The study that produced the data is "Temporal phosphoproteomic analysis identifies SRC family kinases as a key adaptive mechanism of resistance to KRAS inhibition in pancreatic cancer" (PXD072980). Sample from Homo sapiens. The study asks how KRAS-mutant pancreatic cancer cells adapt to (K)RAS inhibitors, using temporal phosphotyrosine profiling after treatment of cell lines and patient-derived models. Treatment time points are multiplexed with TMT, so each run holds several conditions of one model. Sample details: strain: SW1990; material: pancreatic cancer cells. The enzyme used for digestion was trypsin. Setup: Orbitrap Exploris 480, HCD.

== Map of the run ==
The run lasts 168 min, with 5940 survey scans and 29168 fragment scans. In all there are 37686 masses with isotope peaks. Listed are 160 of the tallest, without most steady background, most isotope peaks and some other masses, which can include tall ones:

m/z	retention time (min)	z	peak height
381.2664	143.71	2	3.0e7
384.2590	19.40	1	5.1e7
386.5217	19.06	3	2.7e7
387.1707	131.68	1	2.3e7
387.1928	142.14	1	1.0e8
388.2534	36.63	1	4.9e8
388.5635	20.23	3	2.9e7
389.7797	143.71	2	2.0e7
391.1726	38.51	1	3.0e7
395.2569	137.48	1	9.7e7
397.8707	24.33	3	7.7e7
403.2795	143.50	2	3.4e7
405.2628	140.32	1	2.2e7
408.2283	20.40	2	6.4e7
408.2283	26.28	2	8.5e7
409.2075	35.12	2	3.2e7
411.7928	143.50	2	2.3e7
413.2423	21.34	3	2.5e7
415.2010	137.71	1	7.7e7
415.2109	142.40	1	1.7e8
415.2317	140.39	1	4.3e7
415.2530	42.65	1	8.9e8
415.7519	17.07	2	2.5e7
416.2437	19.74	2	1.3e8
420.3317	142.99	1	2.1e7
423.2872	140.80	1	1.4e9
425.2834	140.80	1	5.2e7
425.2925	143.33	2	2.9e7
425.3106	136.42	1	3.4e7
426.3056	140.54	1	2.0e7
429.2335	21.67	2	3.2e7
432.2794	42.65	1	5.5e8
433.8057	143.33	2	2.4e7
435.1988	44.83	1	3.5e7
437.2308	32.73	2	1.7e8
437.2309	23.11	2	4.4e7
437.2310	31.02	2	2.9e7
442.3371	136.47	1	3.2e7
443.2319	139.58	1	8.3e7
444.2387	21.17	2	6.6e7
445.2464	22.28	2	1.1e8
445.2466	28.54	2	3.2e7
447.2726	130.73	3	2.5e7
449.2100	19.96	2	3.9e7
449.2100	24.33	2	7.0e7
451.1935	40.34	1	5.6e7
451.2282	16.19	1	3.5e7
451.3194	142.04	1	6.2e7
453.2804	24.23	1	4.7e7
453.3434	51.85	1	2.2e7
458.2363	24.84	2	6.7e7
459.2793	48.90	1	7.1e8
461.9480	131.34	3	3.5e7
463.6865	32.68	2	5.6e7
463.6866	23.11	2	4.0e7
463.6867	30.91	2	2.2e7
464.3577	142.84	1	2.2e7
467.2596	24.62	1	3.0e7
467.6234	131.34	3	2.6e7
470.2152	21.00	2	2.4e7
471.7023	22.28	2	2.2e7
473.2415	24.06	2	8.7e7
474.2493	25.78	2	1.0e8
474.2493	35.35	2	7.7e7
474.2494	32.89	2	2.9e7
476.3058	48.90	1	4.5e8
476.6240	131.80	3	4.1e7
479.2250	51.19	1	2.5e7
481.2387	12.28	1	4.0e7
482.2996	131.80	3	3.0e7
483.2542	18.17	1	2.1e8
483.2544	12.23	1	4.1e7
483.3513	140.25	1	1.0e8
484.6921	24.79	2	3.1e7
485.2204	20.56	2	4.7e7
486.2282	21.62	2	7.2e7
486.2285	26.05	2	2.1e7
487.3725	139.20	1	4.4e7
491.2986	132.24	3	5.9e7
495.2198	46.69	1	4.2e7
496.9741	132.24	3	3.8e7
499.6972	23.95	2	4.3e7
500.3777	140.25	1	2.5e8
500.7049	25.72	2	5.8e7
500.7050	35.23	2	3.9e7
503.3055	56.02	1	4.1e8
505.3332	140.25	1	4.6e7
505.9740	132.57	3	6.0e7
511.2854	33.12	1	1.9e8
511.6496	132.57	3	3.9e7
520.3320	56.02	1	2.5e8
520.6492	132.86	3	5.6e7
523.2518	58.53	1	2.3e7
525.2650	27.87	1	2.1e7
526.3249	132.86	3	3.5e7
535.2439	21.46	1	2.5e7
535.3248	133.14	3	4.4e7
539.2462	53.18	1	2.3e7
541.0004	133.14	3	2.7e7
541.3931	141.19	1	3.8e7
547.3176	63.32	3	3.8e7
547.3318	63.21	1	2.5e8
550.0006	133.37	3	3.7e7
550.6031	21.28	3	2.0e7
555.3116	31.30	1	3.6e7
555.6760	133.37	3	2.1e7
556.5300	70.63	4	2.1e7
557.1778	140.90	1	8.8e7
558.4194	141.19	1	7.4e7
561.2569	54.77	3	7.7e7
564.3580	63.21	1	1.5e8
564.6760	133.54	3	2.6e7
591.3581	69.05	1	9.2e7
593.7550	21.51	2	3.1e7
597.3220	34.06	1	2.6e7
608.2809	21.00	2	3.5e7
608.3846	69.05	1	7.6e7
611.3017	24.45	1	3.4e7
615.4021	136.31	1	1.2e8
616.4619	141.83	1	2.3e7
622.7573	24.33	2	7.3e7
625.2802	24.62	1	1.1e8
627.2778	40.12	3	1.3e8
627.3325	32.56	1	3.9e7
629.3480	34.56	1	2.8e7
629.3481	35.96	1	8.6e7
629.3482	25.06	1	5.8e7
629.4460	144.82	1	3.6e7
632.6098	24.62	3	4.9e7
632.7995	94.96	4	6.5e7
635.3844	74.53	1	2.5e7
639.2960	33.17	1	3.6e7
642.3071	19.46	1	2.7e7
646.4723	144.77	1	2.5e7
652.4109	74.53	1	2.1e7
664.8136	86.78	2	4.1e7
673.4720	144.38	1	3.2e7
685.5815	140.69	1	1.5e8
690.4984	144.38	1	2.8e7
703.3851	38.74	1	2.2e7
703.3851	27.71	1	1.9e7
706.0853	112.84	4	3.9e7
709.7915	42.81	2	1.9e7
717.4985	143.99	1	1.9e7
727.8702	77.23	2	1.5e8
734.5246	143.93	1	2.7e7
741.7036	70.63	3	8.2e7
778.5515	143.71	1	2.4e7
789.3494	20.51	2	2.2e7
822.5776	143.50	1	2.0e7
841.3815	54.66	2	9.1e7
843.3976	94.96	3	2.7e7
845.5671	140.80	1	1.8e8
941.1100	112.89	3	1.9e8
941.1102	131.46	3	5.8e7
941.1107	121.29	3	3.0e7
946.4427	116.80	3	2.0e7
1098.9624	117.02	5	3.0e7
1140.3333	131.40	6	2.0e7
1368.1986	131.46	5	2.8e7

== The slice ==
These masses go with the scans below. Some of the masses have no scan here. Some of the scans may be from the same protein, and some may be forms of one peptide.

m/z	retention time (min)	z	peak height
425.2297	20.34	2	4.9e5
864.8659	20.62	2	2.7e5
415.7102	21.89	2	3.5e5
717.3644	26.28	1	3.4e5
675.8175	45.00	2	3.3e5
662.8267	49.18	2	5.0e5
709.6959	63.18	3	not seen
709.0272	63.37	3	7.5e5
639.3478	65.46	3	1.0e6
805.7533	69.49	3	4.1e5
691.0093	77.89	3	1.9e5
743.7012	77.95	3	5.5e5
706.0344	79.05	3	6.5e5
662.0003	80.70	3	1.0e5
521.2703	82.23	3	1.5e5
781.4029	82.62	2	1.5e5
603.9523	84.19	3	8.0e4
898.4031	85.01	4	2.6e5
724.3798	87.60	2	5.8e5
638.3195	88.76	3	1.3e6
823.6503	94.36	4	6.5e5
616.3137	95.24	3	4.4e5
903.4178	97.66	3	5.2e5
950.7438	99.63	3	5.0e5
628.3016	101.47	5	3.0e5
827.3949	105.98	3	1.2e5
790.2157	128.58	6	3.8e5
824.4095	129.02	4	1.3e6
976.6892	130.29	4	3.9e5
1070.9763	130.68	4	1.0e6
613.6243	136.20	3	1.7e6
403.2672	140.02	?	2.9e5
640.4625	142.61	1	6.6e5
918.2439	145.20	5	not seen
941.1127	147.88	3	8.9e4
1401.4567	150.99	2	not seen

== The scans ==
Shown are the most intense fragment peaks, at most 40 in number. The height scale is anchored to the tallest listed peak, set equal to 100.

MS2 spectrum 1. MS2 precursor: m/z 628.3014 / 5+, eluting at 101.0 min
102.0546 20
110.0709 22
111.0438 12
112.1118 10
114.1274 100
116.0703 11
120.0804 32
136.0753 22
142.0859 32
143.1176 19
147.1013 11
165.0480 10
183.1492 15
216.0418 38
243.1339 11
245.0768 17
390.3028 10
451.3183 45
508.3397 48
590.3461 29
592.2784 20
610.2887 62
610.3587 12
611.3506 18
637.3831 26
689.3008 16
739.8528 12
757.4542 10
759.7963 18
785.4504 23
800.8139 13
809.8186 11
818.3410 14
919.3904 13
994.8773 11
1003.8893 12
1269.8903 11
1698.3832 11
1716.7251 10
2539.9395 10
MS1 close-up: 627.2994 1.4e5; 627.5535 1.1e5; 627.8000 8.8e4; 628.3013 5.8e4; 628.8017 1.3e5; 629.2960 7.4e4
Fragment ions:
immonium E 102.0546
immonium H 110.0709
immonium Y 136.0753
immonium Y(ph) 216.0418
y1 451.3183
y2 508.3397
y3 637.3831
b12-H2O^2 800.8139
b12^2 809.8186
b16-NH3^2 994.8773
Top hit: (+304.21)-HGSGADSDY(+79.97)ENTQSGDPLLGLEGK(+304.21) picked at isotope +2, 0.55

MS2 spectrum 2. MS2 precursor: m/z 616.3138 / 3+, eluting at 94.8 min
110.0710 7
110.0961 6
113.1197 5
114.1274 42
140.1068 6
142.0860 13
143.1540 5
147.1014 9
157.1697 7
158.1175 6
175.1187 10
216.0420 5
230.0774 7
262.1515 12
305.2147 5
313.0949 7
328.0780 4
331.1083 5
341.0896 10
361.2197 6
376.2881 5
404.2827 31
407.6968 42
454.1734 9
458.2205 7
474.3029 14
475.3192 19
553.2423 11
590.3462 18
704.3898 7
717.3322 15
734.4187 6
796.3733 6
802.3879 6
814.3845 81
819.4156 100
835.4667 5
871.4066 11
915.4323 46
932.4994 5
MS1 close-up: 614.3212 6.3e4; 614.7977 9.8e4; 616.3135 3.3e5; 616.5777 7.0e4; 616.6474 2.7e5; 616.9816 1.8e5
Fragment ions:
y1 175.1187
immonium Y(ph) 216.0420
internal DN 230.0774
y2 262.1515
tag ion 305.2147
internal PY(+79.97)-CO 313.0949
internal PY(+79.97) 341.0896
y3 361.2197
a1 376.2881
b1 404.2827
y6^2 407.6968
internal PY(+79.97)L 454.1734
y7^2 458.2205
y4 474.3029
b2 475.3192
internal PY(+79.97)LV 553.2423
b3 590.3462
b4 704.3898
y5 717.3322
y6-H2O 796.3733
b5-NH3 802.3879
y6 814.3845
b5 819.4156
y7 915.4323
b6 932.4994
Top hit: (+304.21)-VADNDITPY(+79.97)LVSR, 0.99

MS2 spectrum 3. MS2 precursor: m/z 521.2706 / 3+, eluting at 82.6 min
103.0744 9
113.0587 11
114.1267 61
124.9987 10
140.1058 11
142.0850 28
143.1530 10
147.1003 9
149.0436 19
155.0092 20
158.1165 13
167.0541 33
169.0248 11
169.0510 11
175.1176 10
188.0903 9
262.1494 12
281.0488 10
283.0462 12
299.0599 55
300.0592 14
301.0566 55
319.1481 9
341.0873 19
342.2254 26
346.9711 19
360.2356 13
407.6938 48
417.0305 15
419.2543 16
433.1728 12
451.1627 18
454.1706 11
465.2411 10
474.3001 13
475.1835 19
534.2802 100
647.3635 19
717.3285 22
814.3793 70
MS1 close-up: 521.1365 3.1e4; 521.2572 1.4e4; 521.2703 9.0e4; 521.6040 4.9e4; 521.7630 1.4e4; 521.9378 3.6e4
Relative to scan 2, the neutral mass is about 285.13 Da lighter. Shared peaks include scan 2's y1, y2, y4, y5, y6 and y6^2. Shifted by that mass: that scan's b4 to 419.2543 (b1 here), b5 to 534.2802 (b2 here), b6 to 647.3635 (b3 here).
Fragment ions:
y1 175.1176
y2 262.1494
y6^2 407.6938
b1 419.2543
internal PY(+79.97)L 454.1706
y4 474.3001
b2 534.2802
b3 647.3635
y5 717.3285
y6 814.3793
Top hit: (+304.21)-NDITPY(+79.97)LVSR, 0.99

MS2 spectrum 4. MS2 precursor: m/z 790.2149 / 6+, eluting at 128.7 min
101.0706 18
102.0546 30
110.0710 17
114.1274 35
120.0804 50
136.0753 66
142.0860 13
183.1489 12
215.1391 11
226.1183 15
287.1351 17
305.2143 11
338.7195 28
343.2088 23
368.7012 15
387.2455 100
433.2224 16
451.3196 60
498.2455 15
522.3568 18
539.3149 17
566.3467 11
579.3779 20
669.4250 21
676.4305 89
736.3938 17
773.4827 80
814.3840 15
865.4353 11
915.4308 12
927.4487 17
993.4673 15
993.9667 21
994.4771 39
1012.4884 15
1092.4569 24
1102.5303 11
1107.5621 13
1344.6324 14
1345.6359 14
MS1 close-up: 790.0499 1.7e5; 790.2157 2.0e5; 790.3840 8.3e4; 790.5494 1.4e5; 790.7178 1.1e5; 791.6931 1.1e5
Fragment ions:
immonium Q 101.0706
immonium E 102.0546
immonium H 110.0710
immonium F 120.0804
immonium Y 136.0753
internal IT 215.1391
internal QP 226.1183
internal TQG 287.1351
tag ion 305.2143
y3^2 338.7195
y4^2 387.2455
y1 451.3196
b2 539.3149
y2 579.3779
y3 676.4305
b4-H3PO4 736.3938
y4 773.4827
b5-H3PO4 865.4353
b6-H3PO4 994.4771
b6 1092.4569
b7-H3PO4 1107.5621
Top hit: (+304.21)-AYS(+79.97)QEEITQGFEETGDTLYAPYSTHFQLQNQPPQK(+304.21) picked at isotope +2, 0.55 / (+304.21)-AYS(+79.97)QEEITQGFEETGDTLYAPYSTHFQLQN(+0.98)QPPQK(+304.21) picked at isotope +1, 0.20 / (+304.21)-AYS(+79.97)QEEITQGFEETGDTLYAPYSTHFQLQNQ(+0.98)PPQK(+304.21) picked at isotope +1, 0.05
The 1 Da shift has two readings: isotope or deamidation.

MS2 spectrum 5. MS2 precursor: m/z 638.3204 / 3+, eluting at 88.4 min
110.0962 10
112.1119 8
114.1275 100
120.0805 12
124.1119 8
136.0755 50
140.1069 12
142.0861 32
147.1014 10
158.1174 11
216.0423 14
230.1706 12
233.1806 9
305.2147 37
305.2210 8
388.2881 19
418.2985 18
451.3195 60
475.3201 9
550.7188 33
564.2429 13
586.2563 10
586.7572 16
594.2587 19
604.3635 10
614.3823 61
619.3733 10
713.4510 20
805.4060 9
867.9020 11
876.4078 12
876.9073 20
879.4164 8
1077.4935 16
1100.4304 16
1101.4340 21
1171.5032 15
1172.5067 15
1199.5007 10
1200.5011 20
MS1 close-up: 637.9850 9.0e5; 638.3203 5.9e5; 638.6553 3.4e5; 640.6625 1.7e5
Fragment ions: -
Top hit: unassigned

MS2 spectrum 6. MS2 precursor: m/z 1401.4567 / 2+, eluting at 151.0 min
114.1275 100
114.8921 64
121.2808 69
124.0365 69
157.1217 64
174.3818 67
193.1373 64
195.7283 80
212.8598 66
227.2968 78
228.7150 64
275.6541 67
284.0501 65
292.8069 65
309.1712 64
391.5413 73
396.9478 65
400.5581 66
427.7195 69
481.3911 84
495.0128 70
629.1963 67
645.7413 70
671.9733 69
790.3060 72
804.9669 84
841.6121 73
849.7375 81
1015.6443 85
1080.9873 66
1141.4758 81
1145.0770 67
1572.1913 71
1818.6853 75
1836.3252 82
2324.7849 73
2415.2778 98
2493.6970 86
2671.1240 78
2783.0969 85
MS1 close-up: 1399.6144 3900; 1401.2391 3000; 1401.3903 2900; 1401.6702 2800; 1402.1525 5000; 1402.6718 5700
Fragment ions: -
Top hit: no peptide assigned

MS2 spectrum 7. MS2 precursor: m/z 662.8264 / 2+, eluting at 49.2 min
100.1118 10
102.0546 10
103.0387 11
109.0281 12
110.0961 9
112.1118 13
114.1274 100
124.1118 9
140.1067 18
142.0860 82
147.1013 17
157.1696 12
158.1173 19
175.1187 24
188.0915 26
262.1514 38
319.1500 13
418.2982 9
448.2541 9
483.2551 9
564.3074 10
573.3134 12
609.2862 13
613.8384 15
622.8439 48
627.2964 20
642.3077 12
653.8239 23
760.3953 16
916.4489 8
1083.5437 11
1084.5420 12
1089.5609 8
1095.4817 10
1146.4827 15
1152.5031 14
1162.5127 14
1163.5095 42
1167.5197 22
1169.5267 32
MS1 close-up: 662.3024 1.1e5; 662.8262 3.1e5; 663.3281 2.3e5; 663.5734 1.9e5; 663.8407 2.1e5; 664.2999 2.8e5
Fragment ions:
immonium E 102.0546
y1 175.1187
y2 262.1514
b1 418.2982
p-H3PO4^2 613.8384
p-H2O^2 653.8239
b3 760.3953
b5-H2O 916.4489
Top hit: (+304.21)-LY(+79.97)VSSESR, 0.99

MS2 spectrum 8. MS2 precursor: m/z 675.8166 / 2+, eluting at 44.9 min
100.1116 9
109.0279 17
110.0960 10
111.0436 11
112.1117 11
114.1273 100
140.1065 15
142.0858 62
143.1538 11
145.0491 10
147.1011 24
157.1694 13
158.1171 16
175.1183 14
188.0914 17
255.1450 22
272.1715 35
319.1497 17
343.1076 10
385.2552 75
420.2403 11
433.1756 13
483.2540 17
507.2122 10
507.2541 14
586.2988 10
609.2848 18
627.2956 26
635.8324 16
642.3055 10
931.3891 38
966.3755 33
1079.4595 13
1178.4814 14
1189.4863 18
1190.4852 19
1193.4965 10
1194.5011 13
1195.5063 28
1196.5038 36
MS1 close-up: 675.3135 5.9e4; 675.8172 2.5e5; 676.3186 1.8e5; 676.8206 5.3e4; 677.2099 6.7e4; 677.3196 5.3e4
Fragment ions:
y1 175.1183
y2-NH3 255.1450
y2 272.1715
y3 385.2552
b1 420.2403
y4-NH3 483.2540
y7 931.3891
b5 966.3755
b6 1079.4595
Top hit: (+304.21)-DSTY(+79.97)DLPR, 0.99

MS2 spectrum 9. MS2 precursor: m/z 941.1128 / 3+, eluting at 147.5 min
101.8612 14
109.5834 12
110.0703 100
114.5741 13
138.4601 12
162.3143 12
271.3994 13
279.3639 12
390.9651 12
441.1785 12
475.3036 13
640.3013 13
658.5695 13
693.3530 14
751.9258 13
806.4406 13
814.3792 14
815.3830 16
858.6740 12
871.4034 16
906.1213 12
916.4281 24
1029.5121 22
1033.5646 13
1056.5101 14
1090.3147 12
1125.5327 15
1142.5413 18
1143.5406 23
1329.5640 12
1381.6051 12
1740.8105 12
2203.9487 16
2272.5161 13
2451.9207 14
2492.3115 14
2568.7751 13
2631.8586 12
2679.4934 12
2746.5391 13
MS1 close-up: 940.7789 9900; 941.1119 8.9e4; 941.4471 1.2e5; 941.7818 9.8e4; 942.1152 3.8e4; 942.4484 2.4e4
Fragment ions:
immonium H 110.0703
b9^2 640.3013
b3 693.3530
y6 814.3792
y9-H2O 1125.5327
b8 1142.5413
y9 1143.5406
Top hit: (+304.21)-LC(+57.02)DFGSASHVADNDITPY(+79.97)LVSR, 0.60

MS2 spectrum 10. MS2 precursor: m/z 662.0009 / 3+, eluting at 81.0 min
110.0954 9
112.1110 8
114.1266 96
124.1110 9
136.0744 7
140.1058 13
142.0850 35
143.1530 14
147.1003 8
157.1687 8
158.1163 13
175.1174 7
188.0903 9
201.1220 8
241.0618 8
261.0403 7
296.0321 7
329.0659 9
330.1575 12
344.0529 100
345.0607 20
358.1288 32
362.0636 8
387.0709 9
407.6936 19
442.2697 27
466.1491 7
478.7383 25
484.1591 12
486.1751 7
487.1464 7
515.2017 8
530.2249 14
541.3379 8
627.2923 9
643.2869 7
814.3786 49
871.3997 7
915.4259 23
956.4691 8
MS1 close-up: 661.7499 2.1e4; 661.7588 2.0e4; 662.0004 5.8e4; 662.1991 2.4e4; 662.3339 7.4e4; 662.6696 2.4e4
Against scan 2, this peptide measures about 137.06 Da heavier. Recurring here: that scan's y1, y6, y6^2 and y7. Moved by the same mass: that scan's b1 to 541.3379 (b2 here), b5 to 956.4691 (b6 here).
Fragment ions:
immonium Y 136.0744
y1 175.1174
y6^2 407.6936
b1 442.2697
b6^2 478.7383
b2 541.3379
y6 814.3786
y7 915.4259
b6 956.4691
Top hit: (+304.21)-HVADNDITPY(+79.97)LVSR, 0.85

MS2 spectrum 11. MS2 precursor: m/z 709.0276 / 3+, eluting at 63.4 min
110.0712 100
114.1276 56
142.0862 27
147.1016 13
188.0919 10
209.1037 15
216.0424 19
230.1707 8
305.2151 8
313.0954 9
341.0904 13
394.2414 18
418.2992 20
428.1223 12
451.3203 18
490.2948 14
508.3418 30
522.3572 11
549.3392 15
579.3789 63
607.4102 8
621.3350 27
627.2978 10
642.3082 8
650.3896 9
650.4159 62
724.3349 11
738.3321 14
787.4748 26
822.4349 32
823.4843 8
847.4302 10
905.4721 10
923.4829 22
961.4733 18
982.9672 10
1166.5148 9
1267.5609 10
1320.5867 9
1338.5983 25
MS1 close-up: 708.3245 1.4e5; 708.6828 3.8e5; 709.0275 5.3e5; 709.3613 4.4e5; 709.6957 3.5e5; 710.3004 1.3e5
Fragment ions:
immonium H 110.0712
internal AH 209.1037
immonium Y(ph) 216.0424
tag ion 305.2151
y5^2 394.2414
b1 418.2992
y1 451.3203
y2 522.3572
b2 549.3392
y3 579.3789
b3 650.3896
y4 650.4159
b10^2 738.3321
y5 787.4748
b5 822.4349
b6-H2O 905.4721
b6 923.4829
b7 1166.5148
b8 1267.5609
b9-H2O 1320.5867
b9 1338.5983
Top hit: (+304.21)-LMTGDTY(+79.97)TAHAGAK(+304.21), 0.99

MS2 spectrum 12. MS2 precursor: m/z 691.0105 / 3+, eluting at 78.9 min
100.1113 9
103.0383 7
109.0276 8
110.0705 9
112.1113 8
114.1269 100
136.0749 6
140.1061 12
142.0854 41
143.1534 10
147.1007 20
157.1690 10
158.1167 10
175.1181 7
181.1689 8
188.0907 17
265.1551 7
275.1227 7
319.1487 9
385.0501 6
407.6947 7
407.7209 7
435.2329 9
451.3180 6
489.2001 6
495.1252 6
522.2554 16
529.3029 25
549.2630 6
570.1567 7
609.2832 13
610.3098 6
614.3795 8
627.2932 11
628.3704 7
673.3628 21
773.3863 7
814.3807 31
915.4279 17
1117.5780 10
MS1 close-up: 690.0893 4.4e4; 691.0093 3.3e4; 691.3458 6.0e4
Against scan 10, the neutral mass is about 87.03 Da heavier. Recurring here: that scan's y1, y6, y6^2 and y7. Shifted by that mass, divided by the ion's charge: scan 10's b1 to 529.3029 (b2 here), b2 to 628.3704 (b3 here), b6^2 to 522.2554 (b7^2 here).
Fragment ions:
immonium H 110.0705
immonium Y 136.0749
y1 175.1181
b2^2 265.1551
y6^2 407.6947
b5^2 407.7209
b7^2 522.2554
b2 529.3029
b3 628.3704
y6 814.3807
y7 915.4279
Top hit: (+304.21)-SHVADNDITPY(+79.97)LVSR, 0.99

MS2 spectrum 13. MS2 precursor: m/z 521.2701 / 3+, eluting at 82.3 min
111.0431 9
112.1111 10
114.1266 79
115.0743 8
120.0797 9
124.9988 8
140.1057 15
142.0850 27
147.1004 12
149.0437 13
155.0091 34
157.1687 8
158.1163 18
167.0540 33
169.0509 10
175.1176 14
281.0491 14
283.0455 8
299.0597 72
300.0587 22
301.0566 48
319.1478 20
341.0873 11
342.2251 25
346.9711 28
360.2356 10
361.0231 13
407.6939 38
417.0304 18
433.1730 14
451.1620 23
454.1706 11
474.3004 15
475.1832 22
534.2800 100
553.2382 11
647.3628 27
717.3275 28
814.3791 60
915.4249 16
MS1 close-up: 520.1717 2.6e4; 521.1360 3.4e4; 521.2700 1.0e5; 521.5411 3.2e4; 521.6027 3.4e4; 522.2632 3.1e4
Same precursor as scan 3 and at about the same time. The peaks in common include that scan's b2, b3, y1, y4, y5, y6 and y6^2.
Fragment ions:
y1 175.1176
y6^2 407.6939
internal PY(+79.97)L 454.1706
y4 474.3004
b2 534.2800
internal PY(+79.97)LV 553.2382
b3 647.3628
y5 717.3275
y6 814.3791
y7 915.4249
Top hit: (+304.21)-NDITPY(+79.97)LVSR, 0.99

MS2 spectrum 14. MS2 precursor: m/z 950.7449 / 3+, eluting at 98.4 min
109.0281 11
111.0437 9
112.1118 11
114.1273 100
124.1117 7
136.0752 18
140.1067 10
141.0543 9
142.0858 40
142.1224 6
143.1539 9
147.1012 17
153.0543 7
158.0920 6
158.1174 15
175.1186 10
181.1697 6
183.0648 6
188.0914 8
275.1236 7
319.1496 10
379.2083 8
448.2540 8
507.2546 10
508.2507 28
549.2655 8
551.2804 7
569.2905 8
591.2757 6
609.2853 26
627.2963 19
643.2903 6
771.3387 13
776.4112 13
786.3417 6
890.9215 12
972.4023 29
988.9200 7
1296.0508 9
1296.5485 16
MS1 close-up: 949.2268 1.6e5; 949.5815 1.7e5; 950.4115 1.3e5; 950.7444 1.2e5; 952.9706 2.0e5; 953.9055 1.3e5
Fragment ions:
immonium Y 136.0752
y1-NH3 158.0920
y1 175.1186
y3 379.2083
y4 508.2507
b4 776.4112
y6 786.3417
y8 972.4023
Top hit: (+304.21)-ENVEY(+79.97)IEREESDGEYDEFGR picked at isotope +1, 0.85

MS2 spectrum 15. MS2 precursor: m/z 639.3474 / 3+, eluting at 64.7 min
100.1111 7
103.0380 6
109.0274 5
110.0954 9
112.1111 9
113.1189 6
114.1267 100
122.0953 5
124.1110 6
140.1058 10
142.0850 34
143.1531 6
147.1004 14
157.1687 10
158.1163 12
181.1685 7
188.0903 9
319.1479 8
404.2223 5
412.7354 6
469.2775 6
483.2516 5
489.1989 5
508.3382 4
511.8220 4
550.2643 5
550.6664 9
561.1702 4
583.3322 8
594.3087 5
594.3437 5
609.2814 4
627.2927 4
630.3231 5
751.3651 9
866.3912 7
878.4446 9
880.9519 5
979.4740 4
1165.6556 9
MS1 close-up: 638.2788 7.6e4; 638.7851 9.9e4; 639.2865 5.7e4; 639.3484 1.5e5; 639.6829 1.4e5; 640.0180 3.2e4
Fragment ions:
b4-NH3^2 404.2223
b4^2 412.7354
b5^2 469.2775
y2 508.3382
b7^2 583.3322
y3 751.3651
y4 866.3912
y5 979.4740
b7 1165.6556
Top hit: (+304.21)-HRPELIDY(+79.97)GK(+304.21), 0.90

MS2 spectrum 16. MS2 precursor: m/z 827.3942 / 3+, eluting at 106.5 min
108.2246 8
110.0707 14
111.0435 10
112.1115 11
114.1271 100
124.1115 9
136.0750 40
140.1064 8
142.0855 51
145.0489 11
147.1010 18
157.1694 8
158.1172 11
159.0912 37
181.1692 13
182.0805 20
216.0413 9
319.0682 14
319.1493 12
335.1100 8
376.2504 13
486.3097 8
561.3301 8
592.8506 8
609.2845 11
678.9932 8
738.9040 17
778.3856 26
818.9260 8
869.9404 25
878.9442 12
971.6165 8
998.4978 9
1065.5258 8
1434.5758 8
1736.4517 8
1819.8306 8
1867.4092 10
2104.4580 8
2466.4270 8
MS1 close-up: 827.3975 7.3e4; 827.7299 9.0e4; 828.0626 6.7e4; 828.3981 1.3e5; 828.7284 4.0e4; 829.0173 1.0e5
Fragment ions:
immonium Y 136.0750
immonium W 159.0912
y1 182.0805
immonium Y(ph) 216.0413
b1 376.2504
b3^2 486.3097
b7^2 778.3856
b3 971.6165
Top hit: (+304.21)-AK(+304.21)YPDY(+79.97)EVTWANDGY, 0.85

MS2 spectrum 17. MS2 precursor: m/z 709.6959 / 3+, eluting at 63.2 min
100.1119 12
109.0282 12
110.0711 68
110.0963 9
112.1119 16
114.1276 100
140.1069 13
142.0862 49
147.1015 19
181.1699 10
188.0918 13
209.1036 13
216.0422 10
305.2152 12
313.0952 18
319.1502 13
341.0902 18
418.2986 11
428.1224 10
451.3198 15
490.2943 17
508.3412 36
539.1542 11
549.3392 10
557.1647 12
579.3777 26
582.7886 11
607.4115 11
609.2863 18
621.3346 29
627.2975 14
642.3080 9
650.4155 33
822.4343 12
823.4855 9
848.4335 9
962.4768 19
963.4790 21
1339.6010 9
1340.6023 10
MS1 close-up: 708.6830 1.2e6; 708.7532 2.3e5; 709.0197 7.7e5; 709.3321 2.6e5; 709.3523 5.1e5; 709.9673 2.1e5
Fragment ions:
immonium H 110.0711
immonium Y(ph) 216.0422
tag ion 305.2152
b1 418.2986
y1 451.3198
b2 549.3392
y3 579.3777
y4 650.4155
b5 822.4343
Top hit: (+304.21)-LMTGDTY(+79.97)TAHAGAK(+304.21) picked at isotope +2, 0.80

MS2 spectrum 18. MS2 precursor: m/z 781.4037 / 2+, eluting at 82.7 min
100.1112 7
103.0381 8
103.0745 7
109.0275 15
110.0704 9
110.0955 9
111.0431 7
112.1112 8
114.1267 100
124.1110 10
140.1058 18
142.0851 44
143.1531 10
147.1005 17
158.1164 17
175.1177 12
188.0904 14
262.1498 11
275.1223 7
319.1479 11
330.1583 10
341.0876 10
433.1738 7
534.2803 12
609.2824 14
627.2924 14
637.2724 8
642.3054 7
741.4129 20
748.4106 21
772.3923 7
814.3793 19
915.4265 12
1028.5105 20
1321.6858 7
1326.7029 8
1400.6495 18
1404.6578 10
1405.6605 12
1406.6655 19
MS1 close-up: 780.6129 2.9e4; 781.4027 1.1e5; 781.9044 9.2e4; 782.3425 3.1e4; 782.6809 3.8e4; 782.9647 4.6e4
The same neutral mass as scan 3, in a different charge state and at about the same time. Recurring here: that scan's b2, y1, y2 and y6.
Fragment ions:
y1 175.1177
y2 262.1498
b2 534.2803
b4 748.4106
p-H2O^2 772.3923
y6 814.3793
y7 915.4265
y8 1028.5105
Top hit: (+304.21)-NDITPY(+79.97)LVSR, 0.99

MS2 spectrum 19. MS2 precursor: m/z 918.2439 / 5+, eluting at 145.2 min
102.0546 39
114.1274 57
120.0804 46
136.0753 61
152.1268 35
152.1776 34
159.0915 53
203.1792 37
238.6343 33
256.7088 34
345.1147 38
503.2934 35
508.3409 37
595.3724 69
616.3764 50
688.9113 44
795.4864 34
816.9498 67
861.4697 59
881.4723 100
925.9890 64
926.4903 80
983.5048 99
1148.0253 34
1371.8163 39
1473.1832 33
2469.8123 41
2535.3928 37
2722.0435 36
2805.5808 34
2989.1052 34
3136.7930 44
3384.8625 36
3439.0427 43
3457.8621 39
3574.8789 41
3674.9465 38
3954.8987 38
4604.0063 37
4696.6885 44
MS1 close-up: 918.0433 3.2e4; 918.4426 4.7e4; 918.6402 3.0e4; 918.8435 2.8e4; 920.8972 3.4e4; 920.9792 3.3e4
Fragment ions:
immonium E 102.0546
immonium F 120.0804
immonium W 159.0915
y4 503.2934
y5 616.3764
y10^2 688.9113
b9^2 816.9498
y13^2 861.4697
b10^2 881.4723
y14^2 925.9890
y14^2 13C 926.4903
y15^2 983.5048
Top hit: (+304.21)-LHK(+304.21)TEDGGWEWS(+79.97)DDEFDEESEEGK(+304.21)AAISQLR picked at isotope +1, 0.90

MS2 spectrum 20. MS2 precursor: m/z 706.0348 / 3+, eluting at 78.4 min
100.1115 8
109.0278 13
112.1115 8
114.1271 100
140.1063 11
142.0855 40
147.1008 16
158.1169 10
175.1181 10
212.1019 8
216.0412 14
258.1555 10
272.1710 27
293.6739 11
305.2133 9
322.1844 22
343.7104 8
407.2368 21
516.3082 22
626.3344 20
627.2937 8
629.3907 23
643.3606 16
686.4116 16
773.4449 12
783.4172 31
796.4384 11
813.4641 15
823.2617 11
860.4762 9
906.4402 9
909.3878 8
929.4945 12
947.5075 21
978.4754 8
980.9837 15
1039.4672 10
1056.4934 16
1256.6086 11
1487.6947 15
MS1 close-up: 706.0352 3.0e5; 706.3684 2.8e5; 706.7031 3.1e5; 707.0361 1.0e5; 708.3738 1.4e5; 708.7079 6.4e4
Fragment ions:
y1 175.1181
immonium Y(ph) 216.0412
y4^2 258.1555
y2 272.1710
y5^2 293.6739
tag ion 305.2133
y6^2 322.1844
y8^2 407.2368
b3 516.3082
y6-NH3 626.3344
b4 629.3907
y6 643.3606
b5 686.4116
b6 773.4449
y8-NH3 796.4384
y8 813.4641
b7 860.4762
b8-H2O 929.4945
b8 947.5075
y9-NH3 1039.4672
y9 1056.4934
y11 1256.6086
y14 1487.6947
Top hit: (+304.21)-PGGLGSSSLY(+79.97)GLGASRPR, 0.99

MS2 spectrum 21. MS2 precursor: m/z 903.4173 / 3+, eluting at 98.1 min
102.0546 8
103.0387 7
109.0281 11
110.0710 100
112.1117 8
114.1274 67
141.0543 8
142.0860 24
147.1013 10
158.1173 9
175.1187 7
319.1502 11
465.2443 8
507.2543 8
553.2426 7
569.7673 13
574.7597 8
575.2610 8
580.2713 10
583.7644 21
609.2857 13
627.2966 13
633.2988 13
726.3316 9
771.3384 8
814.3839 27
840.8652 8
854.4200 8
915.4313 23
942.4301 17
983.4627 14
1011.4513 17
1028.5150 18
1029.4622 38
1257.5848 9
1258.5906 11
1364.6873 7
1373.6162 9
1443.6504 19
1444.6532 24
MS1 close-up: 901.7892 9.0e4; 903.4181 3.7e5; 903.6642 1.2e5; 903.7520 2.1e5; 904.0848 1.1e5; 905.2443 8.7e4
Relative to scan 12, this peptide measures about 637.22 Da heavier. Recurring here: scan 12's y1, y6 and y7. Shifted by that mass, divided by the ion's charge: scan 12's b2^2 to 583.7644 (b8^2 here), b5^2 to 726.3316 (b11^2 here), b7^2 to 840.8652 (b13^2 here).
Fragment ions:
immonium H 110.0710
y1 175.1187
b1 465.2443
internal PY(+79.97)LV 553.2426
b8-H2O^2 574.7597
b8-H2O^2 13C 575.2610
b2 580.2713
b8^2 583.7644
b9^2 633.2988
b11^2 726.3316
y6 814.3839
b13^2 840.8652
y7 915.4313
b6 942.4301
b7-H2O 1011.4513
y8 1028.5150
b7 1029.4622
y10 1257.5848
y10 13C 1258.5906
y12 1443.6504
y12 13C 1444.6532
Top hit: (+304.21)-C(+57.02)DFGSASHVADNDITPY(+79.97)LVSR, 0.99

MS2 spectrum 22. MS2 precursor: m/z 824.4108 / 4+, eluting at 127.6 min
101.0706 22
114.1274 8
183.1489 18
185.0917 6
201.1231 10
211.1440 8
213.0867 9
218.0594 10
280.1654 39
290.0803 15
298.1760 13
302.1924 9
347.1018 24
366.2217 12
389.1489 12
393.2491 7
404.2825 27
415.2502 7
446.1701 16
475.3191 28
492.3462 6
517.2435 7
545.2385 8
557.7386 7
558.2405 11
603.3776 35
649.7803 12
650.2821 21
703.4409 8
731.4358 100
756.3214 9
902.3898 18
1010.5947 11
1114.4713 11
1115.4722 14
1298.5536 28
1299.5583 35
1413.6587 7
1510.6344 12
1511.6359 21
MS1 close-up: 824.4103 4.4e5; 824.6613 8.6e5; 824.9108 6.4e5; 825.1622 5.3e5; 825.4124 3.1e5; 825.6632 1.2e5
Fragment ions:
immonium Q 101.0706
internal PL-CO 183.1489
internal PS 185.0917
internal LS 201.1231
internal PL 211.1440
internal PD 213.0867
internal GC(+57.02) 218.0594
internal PLS-H2O 280.1654
internal C(+57.02)E 290.0803
internal PLS 298.1760
internal GC(+57.02)E 347.1018
internal C(+57.02)EV 389.1489
b1 404.2825
internal VGC(+57.02)E 446.1701
b2 475.3191
y8^2 557.7386
b3 603.3776
y10^2 649.7803
a4 703.4409
b4 731.4358
y6 902.3898
b7-H2O 1010.5947
y8 1114.4713
y8 13C 1115.4722
y10 1298.5536
y10 13C 1299.5583
y12 1510.6344
y12 13C 1511.6359
Top hit: (+304.21)-VAQQPLSLVGC(+57.02)EVVPDPSPDHLY(+79.97)SFR, 0.90

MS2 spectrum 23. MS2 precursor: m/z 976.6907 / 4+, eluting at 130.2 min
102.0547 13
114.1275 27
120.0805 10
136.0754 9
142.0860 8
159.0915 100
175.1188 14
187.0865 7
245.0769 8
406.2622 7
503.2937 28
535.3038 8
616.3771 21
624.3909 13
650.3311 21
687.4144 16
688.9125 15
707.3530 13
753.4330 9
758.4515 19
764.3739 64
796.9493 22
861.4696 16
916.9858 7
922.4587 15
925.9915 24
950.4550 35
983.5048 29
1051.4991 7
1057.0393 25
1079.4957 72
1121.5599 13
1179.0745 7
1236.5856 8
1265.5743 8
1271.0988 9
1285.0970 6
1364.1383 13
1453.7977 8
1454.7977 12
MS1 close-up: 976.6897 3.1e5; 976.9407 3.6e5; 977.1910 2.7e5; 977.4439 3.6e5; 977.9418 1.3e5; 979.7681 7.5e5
Fragment ions:
immonium E 102.0547
immonium F 120.0805
immonium W 159.0915
y1 175.1188
internal ED 245.0769
b1 406.2622
y4 503.2937
b2 535.3038
y5 616.3771
y9^2 624.3909
b3 650.3311
y6 687.4144
y10^2 688.9125
b4 707.3530
y11^2 753.4330
y7 758.4515
b5 764.3739
y12^2 796.9493
y13^2 861.4696
y14-H2O^2 916.9858
a6 922.4587
y14^2 925.9915
b6 950.4550
y15^2 983.5048
a7 1051.4991
y16^2 1057.0393
b7 1079.4957
y17^2 1121.5599
y18^2 1179.0745
y19^2 1236.5856
b8 1265.5743
y20-H3PO4^2 1271.0988
y21-H3PO4^2 1364.1383
Top hit: (+304.21)-TEDGGWEWS(+79.97)DDEFDEESEEGK(+304.21)AAISQLR, 0.99

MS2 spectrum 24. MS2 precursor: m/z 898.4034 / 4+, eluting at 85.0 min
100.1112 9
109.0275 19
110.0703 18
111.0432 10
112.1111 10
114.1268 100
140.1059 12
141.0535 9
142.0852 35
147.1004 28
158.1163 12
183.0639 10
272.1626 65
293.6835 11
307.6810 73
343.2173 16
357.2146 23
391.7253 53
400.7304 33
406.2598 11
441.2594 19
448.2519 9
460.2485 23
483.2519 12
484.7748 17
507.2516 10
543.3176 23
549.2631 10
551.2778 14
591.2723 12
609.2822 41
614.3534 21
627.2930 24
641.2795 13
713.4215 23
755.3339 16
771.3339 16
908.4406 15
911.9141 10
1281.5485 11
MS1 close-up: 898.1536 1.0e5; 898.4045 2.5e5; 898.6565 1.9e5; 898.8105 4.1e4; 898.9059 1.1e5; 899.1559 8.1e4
Fragment ions: -
Top hit: no confident match

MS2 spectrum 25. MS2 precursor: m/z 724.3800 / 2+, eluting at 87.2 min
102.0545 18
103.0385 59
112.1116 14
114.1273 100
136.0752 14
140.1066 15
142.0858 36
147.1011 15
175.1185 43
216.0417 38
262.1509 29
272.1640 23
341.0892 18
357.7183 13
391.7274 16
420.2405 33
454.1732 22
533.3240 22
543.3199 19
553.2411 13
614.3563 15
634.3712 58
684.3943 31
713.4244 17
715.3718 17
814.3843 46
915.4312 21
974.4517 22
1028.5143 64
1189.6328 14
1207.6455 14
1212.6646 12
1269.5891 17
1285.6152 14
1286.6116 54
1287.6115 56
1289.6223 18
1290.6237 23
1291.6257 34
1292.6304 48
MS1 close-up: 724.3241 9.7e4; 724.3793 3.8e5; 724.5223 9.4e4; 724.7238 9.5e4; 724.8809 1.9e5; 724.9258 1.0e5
Against scan 13, the neutral mass is about 114.04 Da lighter. The peaks in common include scan 13's y1, y6 and y7. Moved by the same mass: scan 13's b2 to 420.2405 (b1 here), b3 to 533.3240 (b2 here).
Fragment ions:
immonium Y 136.0752
y1 175.1185
immonium Y(ph) 216.0417
y2 262.1509
b1 420.2405
internal PY(+79.97)L 454.1732
b2 533.3240
internal PY(+79.97)LV 553.2411
b3 634.3712
p-H2O^2 715.3718
y6 814.3843
y7 915.4312
b5 974.4517
y8 1028.5143
Top hit: (+304.21)-DITPY(+79.97)LVSR, 0.99

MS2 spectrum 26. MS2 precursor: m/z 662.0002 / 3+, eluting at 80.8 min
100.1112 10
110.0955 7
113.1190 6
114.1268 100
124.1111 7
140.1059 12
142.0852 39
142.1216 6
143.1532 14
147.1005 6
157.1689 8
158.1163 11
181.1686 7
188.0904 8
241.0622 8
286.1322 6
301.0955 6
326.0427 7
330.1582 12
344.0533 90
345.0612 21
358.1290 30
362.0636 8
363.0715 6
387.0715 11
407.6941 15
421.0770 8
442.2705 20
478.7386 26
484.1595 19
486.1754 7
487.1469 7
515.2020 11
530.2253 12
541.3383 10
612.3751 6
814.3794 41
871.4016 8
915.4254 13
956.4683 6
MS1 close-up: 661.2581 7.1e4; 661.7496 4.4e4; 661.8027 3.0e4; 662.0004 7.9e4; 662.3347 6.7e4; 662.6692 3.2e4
The same precursor as scan 10 and at about the same time. Shared peaks include scan 10's b1, b2, b6, b6^2, y6, y6^2 and y7.
Fragment ions:
y6^2 407.6941
b1 442.2705
b6^2 478.7386
b2 541.3383
b3 612.3751
y6 814.3794
y7 915.4254
b6 956.4683
Top hit: (+304.21)-HVADNDITPY(+79.97)LVSR, 0.85

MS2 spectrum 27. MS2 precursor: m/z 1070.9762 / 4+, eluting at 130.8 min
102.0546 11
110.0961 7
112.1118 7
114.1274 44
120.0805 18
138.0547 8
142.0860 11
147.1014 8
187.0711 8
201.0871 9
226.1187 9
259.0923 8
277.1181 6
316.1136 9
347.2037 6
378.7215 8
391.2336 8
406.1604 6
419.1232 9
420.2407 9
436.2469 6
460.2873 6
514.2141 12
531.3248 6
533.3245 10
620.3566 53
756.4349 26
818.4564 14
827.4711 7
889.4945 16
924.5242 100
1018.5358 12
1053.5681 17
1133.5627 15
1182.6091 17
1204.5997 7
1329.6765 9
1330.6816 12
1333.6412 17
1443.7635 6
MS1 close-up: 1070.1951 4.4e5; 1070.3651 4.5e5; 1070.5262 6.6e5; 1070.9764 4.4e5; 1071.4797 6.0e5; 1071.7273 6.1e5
Fragment ions:
immonium E 102.0546
immonium F 120.0805
internal DA 187.0711
internal AE 201.0871
internal PQ 226.1187
internal EE 259.0923
internal FE 277.1181
internal AED 316.1136
y3 347.2037
y7^2 378.7215
internal FEE 406.1604
internal EEC(+57.02) 419.1232
b1 420.2407
y4 460.2873
internal PTAED 514.2141
y5 531.3248
b2 533.3245
b3 620.3566
y7 756.4349
b5 818.4564
y8 827.4711
b6 889.4945
y9 924.5242
b7 1018.5358
y10 1053.5681
b8 1133.5627
y11 1182.6091
b9 1204.5997
y12 1329.6765
y12 13C 1330.6816
b10 1333.6412
Top hit: (+304.21)-DLSPTAEDAELS(+79.97)DFEEC(+57.02)EETGELFEEPAPQALATR, 0.50 / (+304.21)-DLSPTAEDAELSDFEEC(+57.02)EET(+79.97)GELFEEPAPQALATR, 0.45
The fragments leave the site open.

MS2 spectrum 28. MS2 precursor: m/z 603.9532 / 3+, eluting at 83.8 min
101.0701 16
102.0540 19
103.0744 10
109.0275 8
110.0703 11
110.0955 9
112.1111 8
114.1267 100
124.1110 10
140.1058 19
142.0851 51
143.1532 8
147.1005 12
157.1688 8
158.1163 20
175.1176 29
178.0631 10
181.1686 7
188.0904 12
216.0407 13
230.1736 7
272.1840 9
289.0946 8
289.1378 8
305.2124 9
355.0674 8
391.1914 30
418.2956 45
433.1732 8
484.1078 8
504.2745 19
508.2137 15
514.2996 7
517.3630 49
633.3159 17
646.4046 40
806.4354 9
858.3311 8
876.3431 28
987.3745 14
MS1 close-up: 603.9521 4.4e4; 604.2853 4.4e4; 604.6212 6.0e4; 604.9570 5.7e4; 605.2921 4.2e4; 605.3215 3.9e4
Fragment ions:
immonium Q 101.0701
immonium E 102.0540
y1 175.1176
immonium Y(ph) 216.0407
tag ion 305.2124
y3 391.1914
b1 418.2956
y4 504.2745
b2 517.3630
y5 633.3159
b3 646.4046
b4 806.4354
y6-H2O 858.3311
y6 876.3431
y7-NH3 987.3745
Top hit: (+304.21)-LVEC(+57.02)QY(+79.97)ELTDR, 0.99

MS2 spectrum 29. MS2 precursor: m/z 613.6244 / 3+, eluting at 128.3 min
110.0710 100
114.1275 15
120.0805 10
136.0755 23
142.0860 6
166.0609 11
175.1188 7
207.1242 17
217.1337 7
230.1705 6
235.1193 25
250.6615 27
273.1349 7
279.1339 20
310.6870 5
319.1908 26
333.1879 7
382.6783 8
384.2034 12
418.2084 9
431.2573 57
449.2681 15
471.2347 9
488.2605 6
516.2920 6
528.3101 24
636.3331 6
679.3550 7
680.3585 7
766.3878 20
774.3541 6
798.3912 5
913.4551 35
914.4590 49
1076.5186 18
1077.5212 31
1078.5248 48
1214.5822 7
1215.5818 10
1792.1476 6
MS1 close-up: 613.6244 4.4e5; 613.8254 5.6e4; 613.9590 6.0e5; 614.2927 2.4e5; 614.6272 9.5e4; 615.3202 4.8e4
Fragment ions:
immonium H 110.0710
immonium F 120.0805
immonium Y 136.0755
internal PH-CO 207.1242
internal PH 235.1193
y2 279.1339
b4-H3PO4^2 333.1879
y3-NH3 418.2084
b2-H3PO4 431.2573
internal SPFR 488.2605
b3-H3PO4 528.3101
y5 679.3550
y6 766.3878
y7 913.4551
y8 1076.5186
Top hit: (+304.21)-GS(+79.97)PHYFSPFRPY, 0.99

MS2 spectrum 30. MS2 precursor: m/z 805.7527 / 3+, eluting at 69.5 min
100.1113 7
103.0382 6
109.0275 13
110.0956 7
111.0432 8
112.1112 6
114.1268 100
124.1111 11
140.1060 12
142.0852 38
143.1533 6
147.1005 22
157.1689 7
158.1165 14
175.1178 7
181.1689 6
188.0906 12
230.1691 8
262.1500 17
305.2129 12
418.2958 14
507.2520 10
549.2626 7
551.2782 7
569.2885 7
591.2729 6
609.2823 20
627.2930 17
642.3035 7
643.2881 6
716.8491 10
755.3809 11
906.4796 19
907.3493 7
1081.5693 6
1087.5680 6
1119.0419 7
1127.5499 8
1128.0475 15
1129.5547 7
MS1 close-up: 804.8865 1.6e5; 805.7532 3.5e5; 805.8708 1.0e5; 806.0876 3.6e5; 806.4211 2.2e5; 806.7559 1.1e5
Compared with scan 7, this peptide measures about 1090.60 Da heavier. Shared peaks include that scan's b1, y1 and y2.
Fragment ions:
y1 175.1178
y2 262.1500
tag ion 305.2129
b1 418.2958
y10^2 755.3809
b6 906.4796
y7 907.3493
Top hit: (+304.21)-INTASDGK(+304.21)LY(+79.97)VSSESR, 0.85

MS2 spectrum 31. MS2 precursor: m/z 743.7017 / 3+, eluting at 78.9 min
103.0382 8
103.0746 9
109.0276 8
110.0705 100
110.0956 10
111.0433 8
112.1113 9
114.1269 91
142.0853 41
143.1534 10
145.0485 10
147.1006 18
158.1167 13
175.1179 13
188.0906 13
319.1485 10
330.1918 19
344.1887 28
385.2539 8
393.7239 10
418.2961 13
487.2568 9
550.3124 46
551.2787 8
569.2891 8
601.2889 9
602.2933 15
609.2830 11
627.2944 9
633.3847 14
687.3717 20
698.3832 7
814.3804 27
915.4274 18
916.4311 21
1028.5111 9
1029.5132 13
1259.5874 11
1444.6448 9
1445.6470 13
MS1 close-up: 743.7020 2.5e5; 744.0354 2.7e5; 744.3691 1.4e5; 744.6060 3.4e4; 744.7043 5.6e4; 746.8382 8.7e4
Relative to scan 12, the neutral mass is about 158.07 Da heavier. The peaks in common include scan 12's y1, y6 and y7. Shifted by that mass, divided by the ion's charge: scan 12's b2 to 687.3717 (b4 here), b2^2 to 344.1887 (b4^2 here), b7^2 to 601.2889 (b9^2 here).
Fragment ions:
immonium H 110.0705
y1 175.1179
b4^2 344.1887
b5^2 393.7239
b3 550.3124
b9^2 601.2889
b4 687.3717
y6 814.3804
y7 915.4274
y7 13C 916.4311
y8 1028.5111
Top hit: (+304.21)-SASHVADNDITPY(+79.97)LVSR, 0.90

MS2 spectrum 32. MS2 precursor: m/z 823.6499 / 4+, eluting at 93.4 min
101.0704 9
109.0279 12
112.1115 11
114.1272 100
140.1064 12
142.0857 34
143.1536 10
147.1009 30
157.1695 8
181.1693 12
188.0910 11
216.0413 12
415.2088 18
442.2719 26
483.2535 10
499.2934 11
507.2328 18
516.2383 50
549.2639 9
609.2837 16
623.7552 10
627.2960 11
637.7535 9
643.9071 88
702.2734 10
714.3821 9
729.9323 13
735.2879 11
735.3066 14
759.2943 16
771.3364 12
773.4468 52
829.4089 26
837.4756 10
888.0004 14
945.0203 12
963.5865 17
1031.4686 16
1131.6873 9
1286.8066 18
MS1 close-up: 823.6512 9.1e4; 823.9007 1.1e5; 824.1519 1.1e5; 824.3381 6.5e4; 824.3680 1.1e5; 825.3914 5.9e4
Fragment ions:
immonium Q 101.0704
immonium Y(ph) 216.0413
b6^2 415.2088
b1 442.2719
b2 499.2934
b8-H2O^2 507.2328
b8^2 516.2383
b9^2 637.7535
y9^2 643.9071
b10^2 702.2734
b5 714.3821
y11^2 729.9323
b11^2 759.2943
y12^2 773.4468
b6 829.4089
y13^2 837.4756
y14^2 888.0004
y15^2 945.0203
y6 963.5865
b8 1031.4686
y9 1286.8066
Top hit: (+304.21)-HGSGADSDY(+79.97)ENTQSGDPLLGLEGK(+304.21)R, 0.99

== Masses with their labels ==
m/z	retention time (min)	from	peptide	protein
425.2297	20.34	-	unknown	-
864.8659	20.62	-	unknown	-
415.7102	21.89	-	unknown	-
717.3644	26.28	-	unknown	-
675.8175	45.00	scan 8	(+304.21)-DSTY(+79.97)DLPR	GAB2
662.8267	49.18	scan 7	(+304.21)-LY(+79.97)VSSESR	ABL1
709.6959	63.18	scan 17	(+304.21)-LMTGDTY(+79.97)TAHAGAK(+304.21) picked at isotope +2 (uncertain)	ABL1 (or a close relative), if the peptide is right
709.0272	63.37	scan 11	(+304.21)-LMTGDTY(+79.97)TAHAGAK(+304.21)	ABL1 (or a close relative)
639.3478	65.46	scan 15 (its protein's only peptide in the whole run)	(+304.21)-HRPELIDY(+79.97)GK(+304.21)	ACTN1 (rests on one peptide)
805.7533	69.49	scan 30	(+304.21)-INTASDGK(+304.21)LY(+79.97)VSSESR	ABL1
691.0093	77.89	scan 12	(+304.21)-SHVADNDITPY(+79.97)LVSR	PRP4K
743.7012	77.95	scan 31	(+304.21)-SASHVADNDITPY(+79.97)LVSR	PRP4K
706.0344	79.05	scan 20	(+304.21)-PGGLGSSSLY(+79.97)GLGASRPR	KRT7 (or a close relative)
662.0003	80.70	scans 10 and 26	(+304.21)-HVADNDITPY(+79.97)LVSR	PRP4K
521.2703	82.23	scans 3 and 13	(+304.21)-NDITPY(+79.97)LVSR	PRP4K
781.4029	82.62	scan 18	(+304.21)-NDITPY(+79.97)LVSR	PRP4K
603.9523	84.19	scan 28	(+304.21)-LVEC(+57.02)QY(+79.97)ELTDR	GIT1
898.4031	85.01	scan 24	unknown	-
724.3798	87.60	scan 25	(+304.21)-DITPY(+79.97)LVSR	PRP4K
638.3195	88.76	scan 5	unknown	-
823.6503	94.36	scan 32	(+304.21)-HGSGADSDY(+79.97)ENTQSGDPLLGLEGK(+304.21)R	GIT1
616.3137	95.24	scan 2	(+304.21)-VADNDITPY(+79.97)LVSR	PRP4K
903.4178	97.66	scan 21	(+304.21)-C(+57.02)DFGSASHVADNDITPY(+79.97)LVSR	PRP4K
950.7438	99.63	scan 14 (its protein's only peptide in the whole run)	(+304.21)-ENVEY(+79.97)IEREESDGEYDEFGR picked at isotope +1	ZRANB2 (rests on one peptide)
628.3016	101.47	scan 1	(+304.21)-HGSGADSDY(+79.97)ENTQSGDPLLGLEGK(+304.21) picked at isotope +2 (uncertain)	GIT1, if the peptide is right
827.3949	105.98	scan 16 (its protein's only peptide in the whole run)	(+304.21)-AK(+304.21)YPDY(+79.97)EVTWANDGY	PHPT1 (rests on one peptide)
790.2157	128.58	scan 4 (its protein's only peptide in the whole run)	(+304.21)-AYS(+79.97)QEEITQGFEETGDTLYAPYSTHFQLQNQPPQK(+304.21) picked at isotope +2 (uncertain)	GPRC5A, if the peptide is right (rests on one peptide)
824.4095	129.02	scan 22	(+304.21)-VAQQPLSLVGC(+57.02)EVVPDPSPDHLY(+79.97)SFR	AFAP1L2
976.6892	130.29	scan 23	(+304.21)-TEDGGWEWS(+79.97)DDEFDEESEEGK(+304.21)AAISQLR	OXSR1
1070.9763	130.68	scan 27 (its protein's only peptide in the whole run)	(+304.21)-DLSPTAEDAELS(+79.97)DFEEC(+57.02)EETGELFEEPAPQALATR (site uncertain)	FCHSD1 (rests on one peptide)
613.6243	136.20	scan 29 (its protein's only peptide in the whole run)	(+304.21)-GS(+79.97)PHYFSPFRPY	SRSF9 (rests on one peptide)
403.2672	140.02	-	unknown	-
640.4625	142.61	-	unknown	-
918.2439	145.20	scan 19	(+304.21)-LHK(+304.21)TEDGGWEWS(+79.97)DDEFDEESEEGK(+304.21)AAISQLR picked at isotope +1	OXSR1
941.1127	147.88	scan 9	(+304.21)-LC(+57.02)DFGSASHVADNDITPY(+79.97)LVSR (uncertain)	PRP4K, if the peptide is right
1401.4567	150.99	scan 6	unknown	-

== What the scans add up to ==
- Scans 2, 3, 10, 12, 13, 18, 21, 25, 26 and 31: 7 peptides of Serine/threonine-protein kinase PRP4 homolog (PRP4K, Q13523). These scans cover residues 833-853 of its 1007 residues. Scan 9 may belong here too.
- Scans 7, 11 and 30: 3 peptides of Tyrosine-protein kinase ABL1 (ABL1, P00519). These scans cover residues 176-191 and 387-400 of its 1130 residues. 1 of the peptides could also come from a close relative. Scan 17 may belong here too.
- Scans 19 and 23: 2 peptides of Serine/threonine-protein kinase OSR1 (OXSR1, O95747). These scans cover residues 328-358 of its 527 residues.
- Scans 28 and 32: 2 peptides of ARF GTPase-activating protein GIT1 (GIT1, Q9Y2X7). These scans cover residues 219-229 and 590-614 of its 761 residues. Scan 1 may belong here too.